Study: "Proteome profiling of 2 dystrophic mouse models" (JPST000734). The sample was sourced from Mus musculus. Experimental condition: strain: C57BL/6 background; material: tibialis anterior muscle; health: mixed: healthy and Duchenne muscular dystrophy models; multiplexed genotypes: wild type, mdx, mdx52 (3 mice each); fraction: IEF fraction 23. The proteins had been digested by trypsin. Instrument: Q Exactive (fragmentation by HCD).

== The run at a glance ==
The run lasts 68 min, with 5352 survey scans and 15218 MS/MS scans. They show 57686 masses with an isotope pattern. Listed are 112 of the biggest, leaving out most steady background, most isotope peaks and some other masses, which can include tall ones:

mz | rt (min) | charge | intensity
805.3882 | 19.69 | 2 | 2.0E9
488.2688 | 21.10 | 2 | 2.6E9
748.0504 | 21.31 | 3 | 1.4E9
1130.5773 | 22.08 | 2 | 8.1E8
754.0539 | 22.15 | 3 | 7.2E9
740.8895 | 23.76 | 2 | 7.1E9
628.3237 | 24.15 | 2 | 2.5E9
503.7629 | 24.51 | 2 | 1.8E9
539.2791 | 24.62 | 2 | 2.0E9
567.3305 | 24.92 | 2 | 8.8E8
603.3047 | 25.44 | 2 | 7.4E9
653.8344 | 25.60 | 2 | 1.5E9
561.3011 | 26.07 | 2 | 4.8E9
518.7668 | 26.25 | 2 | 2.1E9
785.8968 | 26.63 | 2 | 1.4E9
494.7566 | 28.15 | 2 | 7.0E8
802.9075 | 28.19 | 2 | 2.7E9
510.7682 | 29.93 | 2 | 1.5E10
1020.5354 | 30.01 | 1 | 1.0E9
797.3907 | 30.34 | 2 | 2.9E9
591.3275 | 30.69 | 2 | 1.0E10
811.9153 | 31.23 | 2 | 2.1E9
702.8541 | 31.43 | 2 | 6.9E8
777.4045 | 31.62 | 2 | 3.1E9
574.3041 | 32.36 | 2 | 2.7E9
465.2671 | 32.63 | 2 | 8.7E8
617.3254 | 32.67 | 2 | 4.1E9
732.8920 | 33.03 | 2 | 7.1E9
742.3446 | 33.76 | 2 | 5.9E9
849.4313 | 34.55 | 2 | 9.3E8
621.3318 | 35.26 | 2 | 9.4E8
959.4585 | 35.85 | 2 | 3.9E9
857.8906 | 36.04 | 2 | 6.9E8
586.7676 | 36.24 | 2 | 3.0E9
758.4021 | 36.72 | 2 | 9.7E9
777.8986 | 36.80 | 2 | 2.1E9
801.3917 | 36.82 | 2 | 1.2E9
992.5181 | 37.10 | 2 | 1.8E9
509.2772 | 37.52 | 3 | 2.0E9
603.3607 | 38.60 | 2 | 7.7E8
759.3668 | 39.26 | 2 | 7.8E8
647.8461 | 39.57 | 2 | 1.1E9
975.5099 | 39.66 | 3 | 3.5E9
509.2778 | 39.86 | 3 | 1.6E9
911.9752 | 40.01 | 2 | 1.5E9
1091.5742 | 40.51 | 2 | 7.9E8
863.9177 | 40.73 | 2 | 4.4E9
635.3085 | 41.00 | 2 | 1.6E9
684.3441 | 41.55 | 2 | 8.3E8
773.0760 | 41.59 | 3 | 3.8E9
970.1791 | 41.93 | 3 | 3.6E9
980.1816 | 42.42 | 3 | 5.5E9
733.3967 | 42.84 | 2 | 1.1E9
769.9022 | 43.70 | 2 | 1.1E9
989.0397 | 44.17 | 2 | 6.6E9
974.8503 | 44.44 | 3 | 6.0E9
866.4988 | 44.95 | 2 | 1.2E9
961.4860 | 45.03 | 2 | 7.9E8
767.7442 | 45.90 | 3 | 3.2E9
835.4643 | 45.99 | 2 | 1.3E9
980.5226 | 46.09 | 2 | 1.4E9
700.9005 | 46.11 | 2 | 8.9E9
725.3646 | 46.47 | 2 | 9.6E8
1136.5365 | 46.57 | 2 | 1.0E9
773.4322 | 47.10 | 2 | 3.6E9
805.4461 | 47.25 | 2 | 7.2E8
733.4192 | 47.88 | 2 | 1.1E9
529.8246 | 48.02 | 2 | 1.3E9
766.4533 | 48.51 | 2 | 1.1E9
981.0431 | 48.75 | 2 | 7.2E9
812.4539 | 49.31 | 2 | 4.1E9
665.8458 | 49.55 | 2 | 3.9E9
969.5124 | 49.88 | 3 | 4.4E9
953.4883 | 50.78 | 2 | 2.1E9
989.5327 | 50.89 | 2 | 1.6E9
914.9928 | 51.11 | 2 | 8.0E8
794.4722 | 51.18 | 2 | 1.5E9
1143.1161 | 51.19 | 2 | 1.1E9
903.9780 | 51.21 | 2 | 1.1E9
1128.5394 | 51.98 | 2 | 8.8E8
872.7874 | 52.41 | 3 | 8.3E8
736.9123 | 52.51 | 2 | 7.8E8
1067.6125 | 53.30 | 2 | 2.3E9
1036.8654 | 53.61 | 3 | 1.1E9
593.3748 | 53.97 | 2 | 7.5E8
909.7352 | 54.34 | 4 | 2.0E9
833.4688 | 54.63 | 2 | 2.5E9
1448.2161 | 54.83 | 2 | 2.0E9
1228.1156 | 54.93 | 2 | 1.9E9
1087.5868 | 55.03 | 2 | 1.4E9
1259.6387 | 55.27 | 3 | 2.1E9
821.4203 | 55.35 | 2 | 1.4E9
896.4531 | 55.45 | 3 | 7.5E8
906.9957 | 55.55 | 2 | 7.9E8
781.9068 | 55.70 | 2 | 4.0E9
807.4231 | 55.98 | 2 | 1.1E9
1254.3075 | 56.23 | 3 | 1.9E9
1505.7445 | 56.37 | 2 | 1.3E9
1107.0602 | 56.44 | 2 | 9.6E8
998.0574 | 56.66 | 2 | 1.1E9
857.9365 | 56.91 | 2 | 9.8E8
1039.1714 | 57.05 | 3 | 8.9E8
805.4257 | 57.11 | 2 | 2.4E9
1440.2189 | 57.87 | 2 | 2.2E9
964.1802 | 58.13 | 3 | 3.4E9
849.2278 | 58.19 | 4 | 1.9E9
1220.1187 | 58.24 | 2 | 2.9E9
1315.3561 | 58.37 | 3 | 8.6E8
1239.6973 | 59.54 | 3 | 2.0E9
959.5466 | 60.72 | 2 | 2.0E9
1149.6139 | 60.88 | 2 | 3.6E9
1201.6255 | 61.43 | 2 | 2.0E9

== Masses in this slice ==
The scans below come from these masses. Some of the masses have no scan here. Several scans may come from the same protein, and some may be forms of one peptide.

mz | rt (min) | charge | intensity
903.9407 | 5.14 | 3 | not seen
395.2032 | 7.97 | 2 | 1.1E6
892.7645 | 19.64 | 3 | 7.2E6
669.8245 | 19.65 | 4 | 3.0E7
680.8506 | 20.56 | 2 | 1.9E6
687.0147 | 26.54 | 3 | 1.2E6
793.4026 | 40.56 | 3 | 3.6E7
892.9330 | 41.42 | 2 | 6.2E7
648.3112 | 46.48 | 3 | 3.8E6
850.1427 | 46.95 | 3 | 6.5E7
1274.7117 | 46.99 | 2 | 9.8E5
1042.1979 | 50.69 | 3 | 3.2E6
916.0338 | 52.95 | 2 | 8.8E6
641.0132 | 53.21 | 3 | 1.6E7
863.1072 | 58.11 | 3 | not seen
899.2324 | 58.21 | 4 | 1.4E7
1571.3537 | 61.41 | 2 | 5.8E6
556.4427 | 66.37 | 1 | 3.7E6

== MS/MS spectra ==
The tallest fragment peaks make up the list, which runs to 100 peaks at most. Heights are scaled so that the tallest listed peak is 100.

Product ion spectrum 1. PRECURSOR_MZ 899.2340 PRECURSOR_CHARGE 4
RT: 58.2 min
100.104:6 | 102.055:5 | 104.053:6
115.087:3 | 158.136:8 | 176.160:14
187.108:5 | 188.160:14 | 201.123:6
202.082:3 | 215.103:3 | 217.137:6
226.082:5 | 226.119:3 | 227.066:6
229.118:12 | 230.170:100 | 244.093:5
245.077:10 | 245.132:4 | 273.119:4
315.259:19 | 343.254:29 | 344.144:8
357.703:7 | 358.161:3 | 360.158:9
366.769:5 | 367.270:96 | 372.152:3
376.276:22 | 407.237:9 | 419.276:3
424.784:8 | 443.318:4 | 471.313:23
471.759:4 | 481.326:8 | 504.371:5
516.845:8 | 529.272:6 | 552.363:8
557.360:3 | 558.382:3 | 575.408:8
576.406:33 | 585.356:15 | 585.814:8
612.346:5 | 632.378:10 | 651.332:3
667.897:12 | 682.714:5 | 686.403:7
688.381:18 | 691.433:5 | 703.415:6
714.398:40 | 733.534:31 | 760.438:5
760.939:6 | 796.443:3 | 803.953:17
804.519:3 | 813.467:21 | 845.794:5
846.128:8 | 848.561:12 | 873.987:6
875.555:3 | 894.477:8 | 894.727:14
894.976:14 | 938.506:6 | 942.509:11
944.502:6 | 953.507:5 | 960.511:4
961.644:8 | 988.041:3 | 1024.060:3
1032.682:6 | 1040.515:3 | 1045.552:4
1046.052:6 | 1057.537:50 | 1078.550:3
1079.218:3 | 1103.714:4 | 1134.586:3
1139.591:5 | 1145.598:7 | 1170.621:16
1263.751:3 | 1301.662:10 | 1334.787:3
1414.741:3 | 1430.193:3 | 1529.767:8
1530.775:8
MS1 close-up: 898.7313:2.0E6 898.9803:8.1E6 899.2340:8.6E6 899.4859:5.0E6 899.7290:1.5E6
Assigned peaks:
* 376.276 = y1
* 846.128 = y20^3
* 942.509 = b6
* 1057.537 = b7
* 1170.621 = b8
* 1301.662 = b9
* 988.041 = y15-H2O^2
* 1530.775 = y24-H2O^2
* 894.477 = prec-H2O^4
* 894.727 = prec-NH3^4
* 102.055 = imm. E
* 104.053 = imm. M
* 230.170 = whole tag
* 894.976 = prec-NH3^4 13C
Call: (tmt)-AITYTYDLMAN(deam)LAFIRGQLENAEQLFK(tmt) via the M+1 peak
Certainty: 20%
Next best: (tmt)-AITYTYDLMANLAFIRGQLEN(deam)AEQLFK(tmt) via the M+1 peak [20%]; (tmt)-AITYTYDLMANLAFIRGQLENAEQ(deam)LFK(tmt) via the M+1 peak [10%]; (tmt)-AITYTYDLMANLAFIRGQ(deam)LENAEQLFK(tmt) via the M+1 peak [5%]

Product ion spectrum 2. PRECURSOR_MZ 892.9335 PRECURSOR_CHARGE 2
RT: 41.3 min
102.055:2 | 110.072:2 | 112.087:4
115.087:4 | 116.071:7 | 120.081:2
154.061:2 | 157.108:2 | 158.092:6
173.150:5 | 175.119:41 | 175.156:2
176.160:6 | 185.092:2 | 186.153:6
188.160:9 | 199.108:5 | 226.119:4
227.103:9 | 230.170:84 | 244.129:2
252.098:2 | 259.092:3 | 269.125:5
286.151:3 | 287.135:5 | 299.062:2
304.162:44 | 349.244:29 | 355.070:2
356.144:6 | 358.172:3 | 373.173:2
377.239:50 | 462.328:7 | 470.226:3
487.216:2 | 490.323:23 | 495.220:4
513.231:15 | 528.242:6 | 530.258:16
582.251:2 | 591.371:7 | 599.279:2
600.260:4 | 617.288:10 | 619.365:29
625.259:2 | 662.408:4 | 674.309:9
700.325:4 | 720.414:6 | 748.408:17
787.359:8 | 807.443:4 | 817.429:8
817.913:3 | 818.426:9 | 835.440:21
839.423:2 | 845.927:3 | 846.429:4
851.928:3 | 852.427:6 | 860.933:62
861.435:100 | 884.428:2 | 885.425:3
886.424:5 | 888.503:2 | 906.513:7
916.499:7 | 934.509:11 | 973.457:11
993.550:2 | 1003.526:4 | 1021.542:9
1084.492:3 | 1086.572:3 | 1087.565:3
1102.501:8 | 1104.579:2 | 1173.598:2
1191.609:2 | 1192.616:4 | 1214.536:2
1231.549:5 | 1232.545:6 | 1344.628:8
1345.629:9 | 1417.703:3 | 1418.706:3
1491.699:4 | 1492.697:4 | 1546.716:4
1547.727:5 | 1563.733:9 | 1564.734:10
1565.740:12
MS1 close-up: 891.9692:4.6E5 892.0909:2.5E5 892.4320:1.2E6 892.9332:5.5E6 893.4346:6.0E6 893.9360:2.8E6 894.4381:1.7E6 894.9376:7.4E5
Assigned peaks:
* 175.119 = y1
* 304.162 = y2
* 530.258 = y4
* 617.288 = y5
* 377.239 = b1
* 490.323 = b2
* 619.365 = b3
* 748.408 = b4
* 835.440 = b5
* 934.509 = b6
* 1021.542 = b7
* 157.108 = y1-H2O
* 158.092 = y1-NH3
* 286.151 = y2-H2O
* 287.135 = y2-NH3
* 513.231 = y4-NH3
* 599.279 = y5-H2O
* 600.260 = y5-NH3
* 700.325 = y6-CH4SO
* 787.359 = y7-CH4SO
* 886.424 = y8-CH4SO
* 973.457 = y9-CH4SO
* 1102.501 = y10-CH4SO
* 1231.549 = y11-CH4SO
* 1344.628 = y12-CH4SO
* 817.429 = b5-H2O
* 916.499 = b6-H2O
* 1003.526 = b7-H2O
* 1104.579 = b8-CH4SO
* 1191.609 = b9-CH4SO
* 1417.703 = b11-CH4SO
* 349.244 = a1
* 462.328 = a2
* 591.371 = a3
* 720.414 = a4
* 807.443 = a5
* 906.513 = a6
* 993.550 = a7
* 860.933 = prec-CH4SO^2
* 356.144 = internal PEE
* 102.055 = imm. E
* 112.087 = imm. R-NH3
* 120.081 = imm. F
* 230.170 = whole tag
* 818.426 = b5-H2O 13C
* 861.435 = prec-CH4SO^2 13C
* 1232.545 = y11-CH4SO 13C
* 1345.629 = y12-CH4SO 13C
* 1418.706 = b11-CH4SO 13C
Call: (tmt)-FLEESVSM(ox)SPEER
Certainty: 99%

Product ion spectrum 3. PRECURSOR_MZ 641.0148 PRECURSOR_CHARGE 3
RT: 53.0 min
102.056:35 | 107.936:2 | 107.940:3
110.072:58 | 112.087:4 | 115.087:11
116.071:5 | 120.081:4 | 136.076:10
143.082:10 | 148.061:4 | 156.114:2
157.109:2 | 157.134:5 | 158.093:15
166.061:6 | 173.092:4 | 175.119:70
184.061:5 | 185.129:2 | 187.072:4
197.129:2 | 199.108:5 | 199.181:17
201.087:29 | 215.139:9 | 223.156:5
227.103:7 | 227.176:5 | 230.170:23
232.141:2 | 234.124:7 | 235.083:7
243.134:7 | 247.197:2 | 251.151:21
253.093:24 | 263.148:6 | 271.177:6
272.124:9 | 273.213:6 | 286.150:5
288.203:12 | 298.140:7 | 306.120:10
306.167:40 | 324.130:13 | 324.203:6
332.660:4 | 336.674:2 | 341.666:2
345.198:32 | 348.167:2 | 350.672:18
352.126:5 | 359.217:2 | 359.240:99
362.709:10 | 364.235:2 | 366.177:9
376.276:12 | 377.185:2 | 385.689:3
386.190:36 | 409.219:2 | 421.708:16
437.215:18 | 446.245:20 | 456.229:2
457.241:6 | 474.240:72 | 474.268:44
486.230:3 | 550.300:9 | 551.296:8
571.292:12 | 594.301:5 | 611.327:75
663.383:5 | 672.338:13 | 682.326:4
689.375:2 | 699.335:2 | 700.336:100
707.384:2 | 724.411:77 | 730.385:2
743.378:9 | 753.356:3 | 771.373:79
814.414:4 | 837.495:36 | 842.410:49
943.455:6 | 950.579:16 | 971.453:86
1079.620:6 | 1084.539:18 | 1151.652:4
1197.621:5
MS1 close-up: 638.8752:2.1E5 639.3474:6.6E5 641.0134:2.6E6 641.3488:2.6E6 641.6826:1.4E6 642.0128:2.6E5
Assigned peaks:
* 175.119 = y1
* 288.203 = y2
* 359.240 = y3
* 474.268 = y4
* 611.327 = y5
* 306.167 = y5^2
* 724.411 = y6
* 362.709 = y6^2
* 837.495 = y7
* 950.579 = y8
* 1079.620 = y9
* 345.198 = b1
* 474.240 = b2
* 571.292 = b3
* 700.336 = b4
* 771.373 = b5
* 842.410 = b6
* 971.453 = b7
* 1084.539 = b8
* 1197.621 = b9
* 157.109 = y1-H2O
* 158.093 = y1-NH3
* 271.177 = y2-NH3
* 457.241 = y4-NH3
* 594.301 = y5-NH3
* 707.384 = y6-NH3
* 456.229 = b2-H2O
* 682.326 = b4-H2O
* 753.356 = b5-H2O
* 446.245 = a2
* 672.338 = a4
* 743.378 = a5
* 814.414 = a6
* 943.455 = a7
* 115.087 = internal AA-CO
* 143.082 = internal AA
* 157.134 = internal AL-CO
* 173.092 = internal EA-CO
* 185.129 = internal AL
* 187.072 = internal DA
* 199.108 = internal EP-CO
* 199.181 = internal LI-CO
* 201.087 = internal EA
* 215.139 = internal EL-CO
* 223.156 = internal LH-CO
* 227.103 = internal EP
* 227.176 = internal LI
* 243.134 = internal EL
* 251.151 = internal LH
* 253.093 = internal HD
* 272.124 = internal EAA
* 298.140 = internal PEA
* 324.130 = internal HDA
* 364.235 = internal ILH
* 366.177 = internal LHD
* 437.215 = internal LHDA
* 102.056 = imm. E
* 110.072 = imm. H
* 112.087 = imm. R-NH3
* 230.170 = whole tag
Call: (tmt)-DEPEAAELILHDALR
Certainty: 99%

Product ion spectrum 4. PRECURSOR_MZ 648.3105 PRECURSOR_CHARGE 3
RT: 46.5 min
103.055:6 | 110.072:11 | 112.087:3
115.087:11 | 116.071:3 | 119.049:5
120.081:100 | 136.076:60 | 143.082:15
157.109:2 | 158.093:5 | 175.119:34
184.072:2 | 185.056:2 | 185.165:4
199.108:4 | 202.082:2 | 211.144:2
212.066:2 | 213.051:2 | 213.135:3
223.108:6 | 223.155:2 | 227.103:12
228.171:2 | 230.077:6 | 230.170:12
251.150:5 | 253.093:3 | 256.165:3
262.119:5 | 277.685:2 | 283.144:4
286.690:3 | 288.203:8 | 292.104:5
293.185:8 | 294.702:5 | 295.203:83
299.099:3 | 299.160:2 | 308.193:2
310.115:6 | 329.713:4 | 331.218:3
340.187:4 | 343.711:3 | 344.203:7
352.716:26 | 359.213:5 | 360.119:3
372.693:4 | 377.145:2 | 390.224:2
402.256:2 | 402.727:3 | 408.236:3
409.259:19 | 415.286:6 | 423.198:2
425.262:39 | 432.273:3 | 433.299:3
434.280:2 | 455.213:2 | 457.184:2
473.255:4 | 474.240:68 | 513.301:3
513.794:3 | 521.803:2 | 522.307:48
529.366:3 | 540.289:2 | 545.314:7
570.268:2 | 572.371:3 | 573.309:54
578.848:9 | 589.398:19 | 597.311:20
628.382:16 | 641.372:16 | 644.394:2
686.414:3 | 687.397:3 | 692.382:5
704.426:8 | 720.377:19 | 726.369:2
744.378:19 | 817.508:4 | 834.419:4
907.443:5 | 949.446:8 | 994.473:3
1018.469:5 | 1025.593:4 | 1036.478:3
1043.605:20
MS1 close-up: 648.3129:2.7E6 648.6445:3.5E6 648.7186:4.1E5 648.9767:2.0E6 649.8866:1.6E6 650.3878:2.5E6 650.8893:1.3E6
Assigned peaks:
* 175.119 = y1
* 288.203 = y2
* 425.262 = y3
* 213.135 = y3^2
* 540.289 = y4
* 597.311 = y5
* 299.160 = y5^2
* 744.378 = y6
* 372.693 = y6^2
* 907.443 = y7
* 994.473 = y8
* 359.213 = b1
* 474.240 = b2
* 573.309 = b3
* 720.377 = b4
* 834.419 = b5
* 949.446 = b6
* 1036.478 = b7
* 157.109 = y1-H2O
* 158.093 = y1-NH3
* 408.236 = y3-NH3
* 726.369 = y6-H2O
* 1018.469 = b7-H2O
* 331.218 = a1
* 545.314 = a3
* 692.382 = a4
* 202.082 = internal ND-CO
* 223.155 = internal HL-CO
* 230.077 = internal ND
* 251.150 = internal HL
* 253.093 = internal DH
* 262.119 = internal FN
* 310.115 = internal GDH
* 377.145 = internal FND
* 423.198 = internal GDHL
* 457.184 = internal FGDH
* 110.072 = imm. H
* 112.087 = imm. R-NH3
* 120.081 = imm. F
* 136.076 = imm. Y
* 230.170 = whole tag
Call: (tmt)-EDVFNDSYFGDHLR
Certainty: 99%

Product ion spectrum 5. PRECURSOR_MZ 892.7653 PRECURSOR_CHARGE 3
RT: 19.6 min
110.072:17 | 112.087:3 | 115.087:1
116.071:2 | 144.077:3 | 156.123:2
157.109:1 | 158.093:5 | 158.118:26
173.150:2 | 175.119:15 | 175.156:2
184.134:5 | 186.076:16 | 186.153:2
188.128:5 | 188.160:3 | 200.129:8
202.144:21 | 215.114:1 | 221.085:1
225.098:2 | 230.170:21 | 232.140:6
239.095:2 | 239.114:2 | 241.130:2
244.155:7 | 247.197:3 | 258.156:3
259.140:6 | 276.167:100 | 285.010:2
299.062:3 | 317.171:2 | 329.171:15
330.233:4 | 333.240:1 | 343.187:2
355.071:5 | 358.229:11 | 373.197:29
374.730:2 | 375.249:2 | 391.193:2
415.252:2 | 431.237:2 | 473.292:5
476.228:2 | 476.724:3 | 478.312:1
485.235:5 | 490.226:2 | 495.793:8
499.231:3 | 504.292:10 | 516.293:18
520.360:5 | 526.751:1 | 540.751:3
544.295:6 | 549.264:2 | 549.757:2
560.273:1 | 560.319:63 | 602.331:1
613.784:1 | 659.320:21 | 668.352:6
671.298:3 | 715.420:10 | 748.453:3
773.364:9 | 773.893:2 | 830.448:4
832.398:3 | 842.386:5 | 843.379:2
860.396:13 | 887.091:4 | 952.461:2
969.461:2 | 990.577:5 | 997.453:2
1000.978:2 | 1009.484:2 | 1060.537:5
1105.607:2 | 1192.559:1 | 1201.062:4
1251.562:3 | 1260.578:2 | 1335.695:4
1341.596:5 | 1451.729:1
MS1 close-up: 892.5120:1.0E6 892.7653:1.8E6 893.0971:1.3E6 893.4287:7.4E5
Assigned peaks:
* 175.119 = y1
* 276.167 = y2
* 391.193 = y3
* 748.453 = y4
* 374.730 = y4^2
* 990.577 = y6
* 495.793 = y6^2
* 1105.607 = y7
* 1335.695 = y9
* 668.352 = y9^2
* 952.461 = y14^2
* 1009.484 = y15^2
* 358.229 = b1
* 415.252 = b2
* 544.295 = b3
* 659.320 = b4
* 773.364 = b5
* 860.396 = b6
* 997.453 = b7
* 499.231 = b7^2
* 549.757 = b8^2
* 613.784 = b9^2
* 1341.596 = b10
* 671.298 = b10^2
* 1201.062 = b17^2
* 157.109 = y1-H2O
* 158.093 = y1-NH3
* 258.156 = y2-H2O
* 259.140 = y2-NH3
* 1000.978 = y15-NH3^2
* 842.386 = b6-H2O
* 490.226 = b7-H2O^2
* 540.751 = b8-H2O^2
* 1192.559 = b17-NH3^2
* 330.233 = a1
* 516.293 = a3
* 832.398 = a6
* 969.461 = a7
* 887.091 = prec-NH3^3
* 225.098 = internal SH
* 239.114 = internal HT
* 473.292 = internal K(tmt)D
* 715.420 = internal DLEK(tmt)
* 110.072 = imm. H
* 112.087 = imm. R-NH3
* 230.170 = whole tag
Call: (tmt)-QGEDNSHTQDTEDLEK(tmt)DTR
Certainty: 99%

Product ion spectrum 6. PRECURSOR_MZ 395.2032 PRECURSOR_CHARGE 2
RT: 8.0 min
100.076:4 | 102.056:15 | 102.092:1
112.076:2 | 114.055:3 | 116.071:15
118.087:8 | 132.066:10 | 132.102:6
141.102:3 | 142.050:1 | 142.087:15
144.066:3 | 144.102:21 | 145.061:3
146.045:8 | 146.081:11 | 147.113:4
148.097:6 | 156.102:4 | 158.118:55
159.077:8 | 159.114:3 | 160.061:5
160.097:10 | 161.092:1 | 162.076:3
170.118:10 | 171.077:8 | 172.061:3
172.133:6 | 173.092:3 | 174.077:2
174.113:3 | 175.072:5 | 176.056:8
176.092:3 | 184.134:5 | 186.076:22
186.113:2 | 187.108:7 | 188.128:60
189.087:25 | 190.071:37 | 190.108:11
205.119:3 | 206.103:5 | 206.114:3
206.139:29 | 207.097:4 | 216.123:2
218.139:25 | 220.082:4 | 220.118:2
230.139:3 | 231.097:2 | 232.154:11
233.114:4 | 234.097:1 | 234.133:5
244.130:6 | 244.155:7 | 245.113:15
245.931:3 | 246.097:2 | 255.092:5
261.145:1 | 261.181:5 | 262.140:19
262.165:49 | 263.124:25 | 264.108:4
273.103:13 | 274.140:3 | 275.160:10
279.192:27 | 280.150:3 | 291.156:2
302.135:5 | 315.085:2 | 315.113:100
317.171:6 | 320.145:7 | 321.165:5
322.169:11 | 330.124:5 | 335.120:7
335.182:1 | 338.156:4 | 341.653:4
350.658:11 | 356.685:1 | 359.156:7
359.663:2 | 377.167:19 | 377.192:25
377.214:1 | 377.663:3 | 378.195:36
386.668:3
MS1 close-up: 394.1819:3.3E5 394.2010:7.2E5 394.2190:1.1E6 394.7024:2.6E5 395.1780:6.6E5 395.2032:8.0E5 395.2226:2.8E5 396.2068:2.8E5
Assigned peaks: no assignments
Call: no confident match

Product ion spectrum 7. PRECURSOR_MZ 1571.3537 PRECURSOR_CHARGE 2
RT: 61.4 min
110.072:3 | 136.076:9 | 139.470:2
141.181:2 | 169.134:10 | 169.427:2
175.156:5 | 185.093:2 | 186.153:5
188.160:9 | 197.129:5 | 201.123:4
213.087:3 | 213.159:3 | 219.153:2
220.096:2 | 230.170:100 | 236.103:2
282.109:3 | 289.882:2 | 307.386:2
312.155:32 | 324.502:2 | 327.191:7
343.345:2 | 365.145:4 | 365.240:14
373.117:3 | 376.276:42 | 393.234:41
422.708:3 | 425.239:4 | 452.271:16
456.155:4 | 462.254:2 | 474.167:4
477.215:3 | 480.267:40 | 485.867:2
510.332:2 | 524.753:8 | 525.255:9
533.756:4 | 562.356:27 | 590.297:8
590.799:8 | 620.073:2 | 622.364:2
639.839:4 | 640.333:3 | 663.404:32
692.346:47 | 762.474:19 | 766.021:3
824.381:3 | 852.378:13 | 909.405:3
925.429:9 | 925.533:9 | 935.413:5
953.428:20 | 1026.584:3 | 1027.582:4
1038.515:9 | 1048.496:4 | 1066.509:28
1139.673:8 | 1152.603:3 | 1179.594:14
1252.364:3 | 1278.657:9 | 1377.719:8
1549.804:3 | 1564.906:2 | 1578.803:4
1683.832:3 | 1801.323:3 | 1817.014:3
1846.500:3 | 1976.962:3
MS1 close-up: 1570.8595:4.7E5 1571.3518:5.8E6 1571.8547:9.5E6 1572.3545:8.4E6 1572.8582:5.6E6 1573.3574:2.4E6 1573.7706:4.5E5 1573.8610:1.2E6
Assigned peaks:
* 376.276 = y1
* 562.356 = y2
* 663.404 = y3
* 762.474 = y4
* 925.533 = y5
* 1026.584 = y6
* 1139.673 = y7
* 393.234 = b1
* 480.267 = b2
* 692.346 = b4
* 852.378 = b5
* 953.428 = b6
* 1066.509 = b7
* 1179.594 = b8
* 1278.657 = b9
* 1377.719 = b10
* 1578.803 = b12
* 462.254 = b2-H2O
* 935.413 = b6-H2O
* 1048.496 = b7-H2O
* 365.240 = a1
* 452.271 = a2
* 824.381 = a5
* 925.429 = a6
* 1038.515 = a7
* 169.134 = internal PV-CO
* 185.093 = internal SP
* 197.129 = internal PV
* 201.123 = internal VT
* 213.087 = internal PD
* 213.159 = internal IV
* 312.155 = internal PVD
* 373.117 = internal PDC(cam)
* 425.239 = internal PVDI
* 474.167 = internal PDC(cam)T
* 136.076 = imm. Y
* 230.170 = whole tag
* 1027.582 = y6 13C
Call: (tmt)-YSPDC(cam)TIIVVSNPVDILTYVTWK(tmt)
Certainty: 99%

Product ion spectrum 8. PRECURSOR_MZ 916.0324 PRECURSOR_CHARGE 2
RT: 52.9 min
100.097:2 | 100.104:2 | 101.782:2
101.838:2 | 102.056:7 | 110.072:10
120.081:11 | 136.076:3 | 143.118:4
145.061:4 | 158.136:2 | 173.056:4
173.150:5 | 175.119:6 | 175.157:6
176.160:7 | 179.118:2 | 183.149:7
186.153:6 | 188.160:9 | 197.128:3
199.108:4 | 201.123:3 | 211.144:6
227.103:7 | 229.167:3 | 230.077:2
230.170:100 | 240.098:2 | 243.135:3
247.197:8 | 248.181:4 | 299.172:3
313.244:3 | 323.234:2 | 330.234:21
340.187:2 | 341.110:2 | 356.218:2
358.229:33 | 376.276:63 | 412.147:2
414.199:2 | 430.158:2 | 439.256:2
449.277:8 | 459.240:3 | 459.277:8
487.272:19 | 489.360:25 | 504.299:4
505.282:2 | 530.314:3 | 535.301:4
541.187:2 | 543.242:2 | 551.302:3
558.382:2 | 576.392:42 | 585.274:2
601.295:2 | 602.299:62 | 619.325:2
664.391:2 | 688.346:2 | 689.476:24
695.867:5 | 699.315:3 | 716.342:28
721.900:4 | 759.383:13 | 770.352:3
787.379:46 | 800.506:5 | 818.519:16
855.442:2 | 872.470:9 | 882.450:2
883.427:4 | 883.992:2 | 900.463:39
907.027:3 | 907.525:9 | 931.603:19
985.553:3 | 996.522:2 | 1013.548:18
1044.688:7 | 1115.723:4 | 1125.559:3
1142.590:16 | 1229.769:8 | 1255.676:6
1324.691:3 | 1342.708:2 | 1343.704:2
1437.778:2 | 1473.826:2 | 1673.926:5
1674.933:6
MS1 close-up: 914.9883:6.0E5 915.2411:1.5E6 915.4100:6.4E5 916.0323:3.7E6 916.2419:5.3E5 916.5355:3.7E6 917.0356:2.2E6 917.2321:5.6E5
Assigned peaks:
* 376.276 = y1
* 489.360 = y2
* 576.392 = y3
* 689.476 = y4
* 818.519 = y5
* 931.603 = y6
* 1044.688 = y7
* 1115.723 = y8
* 1229.769 = y9
* 1473.826 = y11
* 358.229 = b1
* 487.272 = b2
* 602.299 = b3
* 716.342 = b4
* 787.379 = b5
* 900.463 = b6
* 1013.548 = b7
* 1142.590 = b8
* 1255.676 = b9
* 1342.708 = b10
* 558.382 = y3-H2O
* 800.506 = y5-H2O
* 664.391 = y10-NH3^2
* 585.274 = b3-NH3
* 699.315 = b4-NH3
* 770.352 = b5-NH3
* 882.450 = b6-H2O
* 996.522 = b7-NH3
* 1125.559 = b8-NH3
* 1324.691 = b10-H2O
* 1437.778 = b11-H2O
* 330.234 = a1
* 459.277 = a2
* 688.346 = a4
* 759.383 = a5
* 872.470 = a6
* 985.553 = a7
* 907.027 = prec-H2O^2
* 907.525 = prec-NH3^2
* 201.123 = internal IS
* 230.077 = internal DN
* 243.135 = internal IE
* 299.172 = internal NAI
* 356.218 = internal IIE
* 414.199 = internal DNAI
* 430.158 = internal EDNA
* 102.056 = imm. E
* 230.170 = whole tag
* 1343.704 = b10 13C
Call: (tmt)-QEDNAIIEISLK(tmt)
Certainty: 99%

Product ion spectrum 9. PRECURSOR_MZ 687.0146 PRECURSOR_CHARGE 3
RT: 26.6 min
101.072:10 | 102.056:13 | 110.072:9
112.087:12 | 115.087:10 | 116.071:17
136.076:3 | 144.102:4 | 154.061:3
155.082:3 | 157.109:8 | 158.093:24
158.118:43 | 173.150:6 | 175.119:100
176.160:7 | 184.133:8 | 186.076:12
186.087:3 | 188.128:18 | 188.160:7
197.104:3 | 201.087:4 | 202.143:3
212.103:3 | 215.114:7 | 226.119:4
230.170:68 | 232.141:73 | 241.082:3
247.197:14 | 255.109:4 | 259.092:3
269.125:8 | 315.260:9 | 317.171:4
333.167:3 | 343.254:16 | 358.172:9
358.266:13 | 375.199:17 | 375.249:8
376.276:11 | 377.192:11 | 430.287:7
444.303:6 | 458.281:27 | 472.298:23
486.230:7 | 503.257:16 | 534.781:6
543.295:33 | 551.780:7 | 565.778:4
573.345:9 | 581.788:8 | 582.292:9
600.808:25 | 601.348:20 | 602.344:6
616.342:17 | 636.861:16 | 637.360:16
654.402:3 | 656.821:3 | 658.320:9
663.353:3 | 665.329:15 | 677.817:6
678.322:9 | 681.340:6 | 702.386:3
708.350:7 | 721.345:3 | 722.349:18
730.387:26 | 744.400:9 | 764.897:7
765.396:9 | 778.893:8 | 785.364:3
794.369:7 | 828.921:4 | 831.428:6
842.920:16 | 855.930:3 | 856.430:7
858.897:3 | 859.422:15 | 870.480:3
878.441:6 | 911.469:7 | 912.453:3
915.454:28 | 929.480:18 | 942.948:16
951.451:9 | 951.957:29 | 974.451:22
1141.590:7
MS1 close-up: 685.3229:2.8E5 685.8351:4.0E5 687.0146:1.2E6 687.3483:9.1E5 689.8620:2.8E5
Assigned peaks:
* 175.119 = y1
* 375.199 = y3
* 503.257 = y4
* 616.342 = y5
* 744.400 = y6
* 929.480 = y8
* 543.295 = y9^2
* 600.808 = y10^2
* 665.329 = y11^2
* 794.369 = y13^2
* 858.897 = y14^2
* 343.254 = b1
* 472.298 = b2
* 730.387 = b4
* 859.422 = b5
* 974.451 = b6
* 565.778 = b7^2
* 658.320 = b9^2
* 722.349 = b10^2
* 778.893 = b11^2
* 842.920 = b12^2
* 878.441 = b13^2
* 157.109 = y1-H2O
* 158.093 = y1-NH3
* 358.172 = y3-NH3
* 486.230 = y4-NH3
* 911.469 = y8-H2O
* 912.453 = y8-NH3
* 534.781 = y9-NH3^2
* 656.821 = y11-NH3^2
* 785.364 = y13-H2O^2
* 315.260 = a1
* 444.303 = a2
* 573.345 = a3
* 702.386 = a4
* 831.428 = a5
* 681.340 = prec-NH3^3
* 186.087 = internal GQ
* 201.087 = internal AE
* 241.082 = internal EE-H2O
* 259.092 = internal EE
* 101.072 = imm. Q
* 102.056 = imm. E
* 112.087 = imm. R-NH3
* 230.170 = whole tag
Call: (tmt)-LEEEEDRGQQLQAER
Certainty: 99%

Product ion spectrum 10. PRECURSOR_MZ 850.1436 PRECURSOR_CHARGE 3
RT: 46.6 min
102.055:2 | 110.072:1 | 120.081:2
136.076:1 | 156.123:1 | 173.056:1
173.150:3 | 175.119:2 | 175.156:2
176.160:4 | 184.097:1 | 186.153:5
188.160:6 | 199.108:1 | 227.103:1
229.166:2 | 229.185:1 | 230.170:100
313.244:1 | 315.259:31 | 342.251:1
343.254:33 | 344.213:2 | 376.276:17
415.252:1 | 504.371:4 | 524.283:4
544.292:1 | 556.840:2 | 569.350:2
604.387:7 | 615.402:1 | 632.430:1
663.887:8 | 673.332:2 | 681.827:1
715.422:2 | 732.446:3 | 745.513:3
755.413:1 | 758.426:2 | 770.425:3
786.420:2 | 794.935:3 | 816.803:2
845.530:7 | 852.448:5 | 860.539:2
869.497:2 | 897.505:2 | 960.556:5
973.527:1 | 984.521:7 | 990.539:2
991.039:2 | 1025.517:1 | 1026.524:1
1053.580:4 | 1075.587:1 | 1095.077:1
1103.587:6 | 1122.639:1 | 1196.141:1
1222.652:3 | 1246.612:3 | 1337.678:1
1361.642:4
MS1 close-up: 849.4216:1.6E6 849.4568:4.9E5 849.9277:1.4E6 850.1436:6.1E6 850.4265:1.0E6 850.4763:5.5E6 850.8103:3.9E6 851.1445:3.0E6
Assigned peaks:
* 376.276 = y1
* 604.387 = y2
* 732.446 = y3
* 845.530 = y4
* 960.556 = y5
* 1075.587 = y6
* 1222.652 = y7
* 1337.678 = y8
* 897.505 = y10^2
* 990.539 = y12^2
* 1103.587 = y14^2
* 343.254 = b1
* 569.350 = b3
* 755.413 = b5
* 556.840 = b6^2
* 663.887 = b8^2
* 794.935 = b10^2
* 852.448 = b11^2
* 715.422 = y3-NH3
* 1095.077 = y14-NH3^2
* 786.420 = b10-NH3^2
* 315.259 = a1
* 199.108 = internal PE-CO
* 227.103 = internal PE
* 770.425 = internal PEGEK(tmt)
* 869.497 = internal PEGEK(tmt)V
* 102.055 = imm. E
* 120.081 = imm. F
* 230.170 = whole tag
* 991.039 = y12^2 13C
Call: (tmt)-IPEGEK(tmt)VDFDDIQK(succ)K(tmt)
Certainty: 85%

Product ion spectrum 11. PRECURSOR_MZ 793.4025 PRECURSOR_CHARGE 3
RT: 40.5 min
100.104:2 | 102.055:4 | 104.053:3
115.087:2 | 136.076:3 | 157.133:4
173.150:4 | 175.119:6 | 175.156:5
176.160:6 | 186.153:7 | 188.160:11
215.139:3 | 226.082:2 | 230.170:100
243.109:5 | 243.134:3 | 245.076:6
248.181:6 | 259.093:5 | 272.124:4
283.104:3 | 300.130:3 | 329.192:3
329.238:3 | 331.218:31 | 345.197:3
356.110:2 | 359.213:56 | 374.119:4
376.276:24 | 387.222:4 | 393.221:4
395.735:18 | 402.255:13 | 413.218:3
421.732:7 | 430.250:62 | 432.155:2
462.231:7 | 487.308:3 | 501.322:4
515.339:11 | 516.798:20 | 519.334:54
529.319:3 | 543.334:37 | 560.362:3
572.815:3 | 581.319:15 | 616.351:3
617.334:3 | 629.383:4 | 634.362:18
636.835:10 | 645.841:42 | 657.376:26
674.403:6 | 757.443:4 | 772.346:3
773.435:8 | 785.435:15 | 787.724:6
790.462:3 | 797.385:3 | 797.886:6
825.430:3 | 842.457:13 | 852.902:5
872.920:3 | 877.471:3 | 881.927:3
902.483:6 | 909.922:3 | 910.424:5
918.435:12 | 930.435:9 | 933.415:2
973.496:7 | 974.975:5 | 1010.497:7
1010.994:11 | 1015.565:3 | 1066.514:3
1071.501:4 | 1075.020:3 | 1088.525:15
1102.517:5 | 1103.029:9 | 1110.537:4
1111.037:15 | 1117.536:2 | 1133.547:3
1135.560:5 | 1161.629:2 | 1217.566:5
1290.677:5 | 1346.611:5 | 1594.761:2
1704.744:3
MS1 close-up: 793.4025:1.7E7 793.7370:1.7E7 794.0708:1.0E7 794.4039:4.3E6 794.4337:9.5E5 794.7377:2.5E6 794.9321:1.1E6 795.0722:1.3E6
Assigned peaks:
* 376.276 = y1
* 519.334 = y2
* 634.362 = y3
* 790.462 = y4
* 395.735 = y4^2
* 516.798 = y6^2
* 1161.629 = y7
* 581.319 = y7^2
* 1290.677 = y8
* 645.841 = y8^2
* 797.385 = y11^2
* 918.435 = y13^2
* 974.975 = y14^2
* 1010.497 = y15^2
* 359.213 = b1
* 430.250 = b2
* 543.334 = b3
* 657.376 = b4
* 785.435 = b5
* 842.457 = b6
* 973.496 = b7
* 1088.525 = b8
* 1217.566 = b9
* 1346.611 = b10
* 872.920 = b13^2
* 930.435 = b14^2
* 501.322 = y2-H2O
* 616.351 = y3-H2O
* 617.334 = y3-NH3
* 773.435 = y4-NH3
* 387.222 = y4-NH3^2
* 902.483 = y5-NH3
* 1015.565 = y6-NH3
* 636.835 = y8-H2O^2
* 852.902 = y12-NH3^2
* 909.922 = y13-NH3^2
* 825.430 = b6-NH3
* 1071.501 = b8-NH3
* 331.218 = a1
* 402.255 = a2
* 515.339 = a3
* 629.383 = a4
* 757.443 = a5
* 787.724 = prec-NH3^3
* 215.139 = internal EL-CO
* 243.109 = internal NQ
* 243.134 = internal EL
* 245.076 = internal DE
* 259.093 = internal EE
* 300.130 = internal NQG
* 356.110 = internal DEE-H2O
* 374.119 = internal DEE
* 432.155 = internal QGMD
* 102.055 = imm. E
* 104.053 = imm. M
* 230.170 = whole tag
* 797.886 = y11^2 13C
* 910.424 = y13-NH3^2 13C
* 1010.994 = y15^2 13C
Call: (tmt)-EAINQGMDEELERDE(me)K(tmt)
Certainty: 90%

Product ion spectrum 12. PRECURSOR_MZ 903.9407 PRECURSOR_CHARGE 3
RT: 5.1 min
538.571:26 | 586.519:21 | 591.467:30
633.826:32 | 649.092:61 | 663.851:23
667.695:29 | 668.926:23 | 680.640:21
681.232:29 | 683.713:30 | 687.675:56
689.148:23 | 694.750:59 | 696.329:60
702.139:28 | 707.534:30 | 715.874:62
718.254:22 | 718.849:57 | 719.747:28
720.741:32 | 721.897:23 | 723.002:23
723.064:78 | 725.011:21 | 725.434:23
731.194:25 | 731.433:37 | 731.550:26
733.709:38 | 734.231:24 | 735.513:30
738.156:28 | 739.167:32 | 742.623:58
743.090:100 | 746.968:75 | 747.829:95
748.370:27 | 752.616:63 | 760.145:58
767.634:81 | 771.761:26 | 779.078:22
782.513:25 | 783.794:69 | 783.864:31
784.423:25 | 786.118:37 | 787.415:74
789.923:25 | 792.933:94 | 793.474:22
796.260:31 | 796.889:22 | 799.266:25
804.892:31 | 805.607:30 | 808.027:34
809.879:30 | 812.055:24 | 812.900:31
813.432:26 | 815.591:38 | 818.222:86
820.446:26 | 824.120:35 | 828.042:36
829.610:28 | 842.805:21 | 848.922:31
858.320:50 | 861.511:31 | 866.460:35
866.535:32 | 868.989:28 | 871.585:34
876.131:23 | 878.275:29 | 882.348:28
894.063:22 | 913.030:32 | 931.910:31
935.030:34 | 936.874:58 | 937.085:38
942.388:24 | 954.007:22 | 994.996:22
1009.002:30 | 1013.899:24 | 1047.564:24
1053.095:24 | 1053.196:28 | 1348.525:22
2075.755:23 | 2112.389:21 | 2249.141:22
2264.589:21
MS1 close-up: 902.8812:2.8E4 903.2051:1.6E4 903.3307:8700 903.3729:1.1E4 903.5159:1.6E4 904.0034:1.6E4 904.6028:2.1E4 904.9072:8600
Assigned peaks: no assignments
Call: unidentified

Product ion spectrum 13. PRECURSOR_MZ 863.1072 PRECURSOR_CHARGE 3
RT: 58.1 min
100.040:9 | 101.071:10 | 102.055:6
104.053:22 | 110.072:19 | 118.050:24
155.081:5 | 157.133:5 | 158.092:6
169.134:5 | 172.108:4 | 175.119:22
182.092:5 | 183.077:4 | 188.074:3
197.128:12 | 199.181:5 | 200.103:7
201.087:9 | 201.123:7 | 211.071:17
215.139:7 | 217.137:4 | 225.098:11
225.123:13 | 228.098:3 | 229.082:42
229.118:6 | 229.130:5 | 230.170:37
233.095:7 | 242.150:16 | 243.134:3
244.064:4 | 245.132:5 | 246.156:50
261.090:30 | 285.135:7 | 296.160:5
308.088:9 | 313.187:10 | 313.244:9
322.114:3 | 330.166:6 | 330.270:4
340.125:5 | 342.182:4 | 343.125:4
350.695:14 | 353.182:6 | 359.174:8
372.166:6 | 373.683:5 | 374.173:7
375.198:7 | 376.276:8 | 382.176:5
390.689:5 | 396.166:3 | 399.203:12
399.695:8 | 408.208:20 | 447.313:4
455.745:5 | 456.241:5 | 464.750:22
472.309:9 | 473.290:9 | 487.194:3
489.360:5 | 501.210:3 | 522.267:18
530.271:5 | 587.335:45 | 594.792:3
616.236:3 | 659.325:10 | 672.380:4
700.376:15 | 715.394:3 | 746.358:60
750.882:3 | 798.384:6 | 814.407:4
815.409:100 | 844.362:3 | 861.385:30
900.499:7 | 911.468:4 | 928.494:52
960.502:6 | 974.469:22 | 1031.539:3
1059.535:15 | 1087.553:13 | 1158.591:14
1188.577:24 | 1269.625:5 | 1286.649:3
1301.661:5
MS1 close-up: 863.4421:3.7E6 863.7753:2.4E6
Assigned peaks:
* 175.119 = y1
* 246.156 = y2
* 375.198 = y3
* 522.267 = y4
* 659.325 = y5
* 330.166 = y5^2
* 746.358 = y6
* 373.683 = y6^2
* 861.385 = y7
* 974.469 = y8
* 1087.553 = y9
* 1158.591 = y10
* 1286.649 = y11
* 700.376 = b3
* 350.695 = b3^2
* 815.409 = b4
* 408.208 = b4^2
* 928.494 = b5
* 464.750 = b5^2
* 1059.535 = b6
* 530.271 = b6^2
* 1188.577 = b7
* 594.792 = b7^2
* 1301.661 = b8
* 750.882 = b10^2
* 158.092 = y1-NH3
* 229.130 = y2-NH3
* 844.362 = y7-NH3
* 1269.625 = y11-NH3
* 342.182 = b3-NH3^2
* 798.384 = b4-NH3
* 399.203 = b4-H2O^2
* 399.695 = b4-NH3^2
* 911.468 = b5-NH3
* 455.745 = b5-H2O^2
* 456.241 = b5-NH3^2
* 900.499 = a5
* 1031.539 = a6
* 172.108 = internal QA-CO
* 183.077 = internal EA-H2O
* 200.103 = internal QA
* 201.087 = internal EA
* 201.123 = internal DL-CO
* 215.139 = internal EL-CO
* 217.137 = internal LM-CO
* 225.098 = internal SH
* 225.123 = internal EL-H2O
* 229.118 = internal DL
* 233.095 = internal ME-CO
* 242.150 = internal LQ
* 243.134 = internal EL
* 245.132 = internal LM
* 261.090 = internal ME
* 285.135 = internal HF
* 313.187 = internal LQA
* 322.114 = internal DSH-H2O
* 340.125 = internal DSH
* 372.166 = internal SHF
* 374.173 = internal LME
* 487.194 = internal DSHF
* 501.210 = internal SHFE
* 101.071 = imm. Q
* 102.055 = imm. E
* 104.053 = imm. M
* 110.072 = imm. H
* 230.170 = whole tag
Call: (tmt)-QNK(succ)DLMELQALIDSHFEAR
Certainty: 90%

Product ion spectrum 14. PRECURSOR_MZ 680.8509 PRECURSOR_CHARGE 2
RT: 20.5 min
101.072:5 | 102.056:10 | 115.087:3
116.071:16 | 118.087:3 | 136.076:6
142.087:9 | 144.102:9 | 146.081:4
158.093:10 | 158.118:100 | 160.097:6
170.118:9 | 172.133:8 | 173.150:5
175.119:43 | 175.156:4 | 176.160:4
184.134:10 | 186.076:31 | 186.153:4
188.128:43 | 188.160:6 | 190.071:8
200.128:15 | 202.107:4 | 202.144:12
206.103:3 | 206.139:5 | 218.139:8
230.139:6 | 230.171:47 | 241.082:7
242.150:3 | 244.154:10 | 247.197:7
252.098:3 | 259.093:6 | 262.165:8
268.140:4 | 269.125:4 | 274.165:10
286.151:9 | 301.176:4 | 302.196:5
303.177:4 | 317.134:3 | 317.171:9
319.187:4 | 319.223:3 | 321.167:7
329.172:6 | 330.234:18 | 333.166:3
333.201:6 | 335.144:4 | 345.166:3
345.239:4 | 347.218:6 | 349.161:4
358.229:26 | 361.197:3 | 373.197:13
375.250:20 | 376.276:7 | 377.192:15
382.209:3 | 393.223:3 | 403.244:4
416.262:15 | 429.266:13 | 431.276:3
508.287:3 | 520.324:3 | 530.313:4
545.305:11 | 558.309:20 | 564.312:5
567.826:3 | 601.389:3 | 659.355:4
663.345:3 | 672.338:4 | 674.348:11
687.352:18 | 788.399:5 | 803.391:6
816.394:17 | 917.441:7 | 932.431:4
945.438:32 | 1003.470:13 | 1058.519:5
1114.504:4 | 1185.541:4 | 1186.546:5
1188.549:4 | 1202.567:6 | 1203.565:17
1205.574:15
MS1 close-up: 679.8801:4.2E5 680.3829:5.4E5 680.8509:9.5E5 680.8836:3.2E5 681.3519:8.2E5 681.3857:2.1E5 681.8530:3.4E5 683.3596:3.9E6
Assigned peaks:
* 175.119 = y1
* 303.177 = y2
* 416.262 = y3
* 545.305 = y4
* 674.348 = y5
* 803.391 = y6
* 932.431 = y7
* 1003.470 = y8
* 358.229 = b1
* 429.266 = b2
* 558.309 = b3
* 687.352 = b4
* 816.394 = b5
* 945.438 = b6
* 1058.519 = b7
* 158.093 = y1-NH3
* 286.151 = y2-NH3
* 330.234 = a1
* 530.313 = a3
* 659.355 = a4
* 788.399 = a5
* 917.441 = a6
* 672.338 = prec-NH3^2
* 101.072 = imm. Q
* 102.056 = imm. E
* 230.171 = whole tag
Call: (tmt)-QAEEEELQR
Certainty: 99%

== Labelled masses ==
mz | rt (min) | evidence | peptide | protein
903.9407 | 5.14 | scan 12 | unknown | -
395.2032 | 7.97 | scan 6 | unknown | -
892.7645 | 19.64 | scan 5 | (tmt)-QGEDNSHTQDTEDLEK(tmt)DTR | Mtdh
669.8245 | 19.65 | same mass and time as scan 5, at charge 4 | (tmt)-QGEDNSHTQDTEDLEK(tmt)DTR | Mtdh
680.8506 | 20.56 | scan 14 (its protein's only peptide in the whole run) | (tmt)-QAEEEELQR | Rbsn (rests on one peptide)
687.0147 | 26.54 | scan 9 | (tmt)-LEEEEDRGQQLQAER | Myh11
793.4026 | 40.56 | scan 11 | (tmt)-EAINQGMDEELERDE(me)K(tmt) | Pdhb
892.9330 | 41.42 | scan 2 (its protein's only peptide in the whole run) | (tmt)-FLEESVSM(ox)SPEER | Uchl3 (or a close relative) (rests on one peptide)
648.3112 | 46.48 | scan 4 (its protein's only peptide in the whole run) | (tmt)-EDVFNDSYFGDHLR | Alpk2 (rests on one peptide)
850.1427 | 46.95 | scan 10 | (tmt)-IPEGEK(tmt)VDFDDIQK(succ)K(tmt) | Tnnt3
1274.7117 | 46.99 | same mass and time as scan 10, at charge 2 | (tmt)-IPEGEK(tmt)VDFDDIQK(succ)K(tmt) | Tnnt3
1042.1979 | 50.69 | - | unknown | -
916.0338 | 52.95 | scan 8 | (tmt)-QEDNAIIEISLK(tmt) | Ttc19
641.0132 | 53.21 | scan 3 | (tmt)-DEPEAAELILHDALR | Ttc19
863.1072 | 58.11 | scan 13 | (tmt)-QNK(succ)DLMELQALIDSHFEAR | Tnnt3
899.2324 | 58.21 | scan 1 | (tmt)-AITYTYDLMAN(deam)LAFIRGQLENAEQLFK(tmt) via the M+1 peak (only a guess) | Ttc19, if the peptide is right
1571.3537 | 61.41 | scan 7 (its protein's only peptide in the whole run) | (tmt)-YSPDC(cam)TIIVVSNPVDILTYVTWK(tmt) | Ldhb (rests on one peptide)
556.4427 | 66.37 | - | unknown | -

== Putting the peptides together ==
- Scans 3 and 8: 2 peptides of Tetratricopeptide repeat protein 19, mitochondrial (Ttc19, Q8CC21). These scans cover residues 101-115 and 164-175 of its 365 residues. Scan 1 may belong here too.
- Scans 10 and 13: 2 peptides of Troponin T, fast skeletal muscle (Tnnt3, Q9QZ47). These scans cover residues 62-76 and 78-96 of its 272 residues.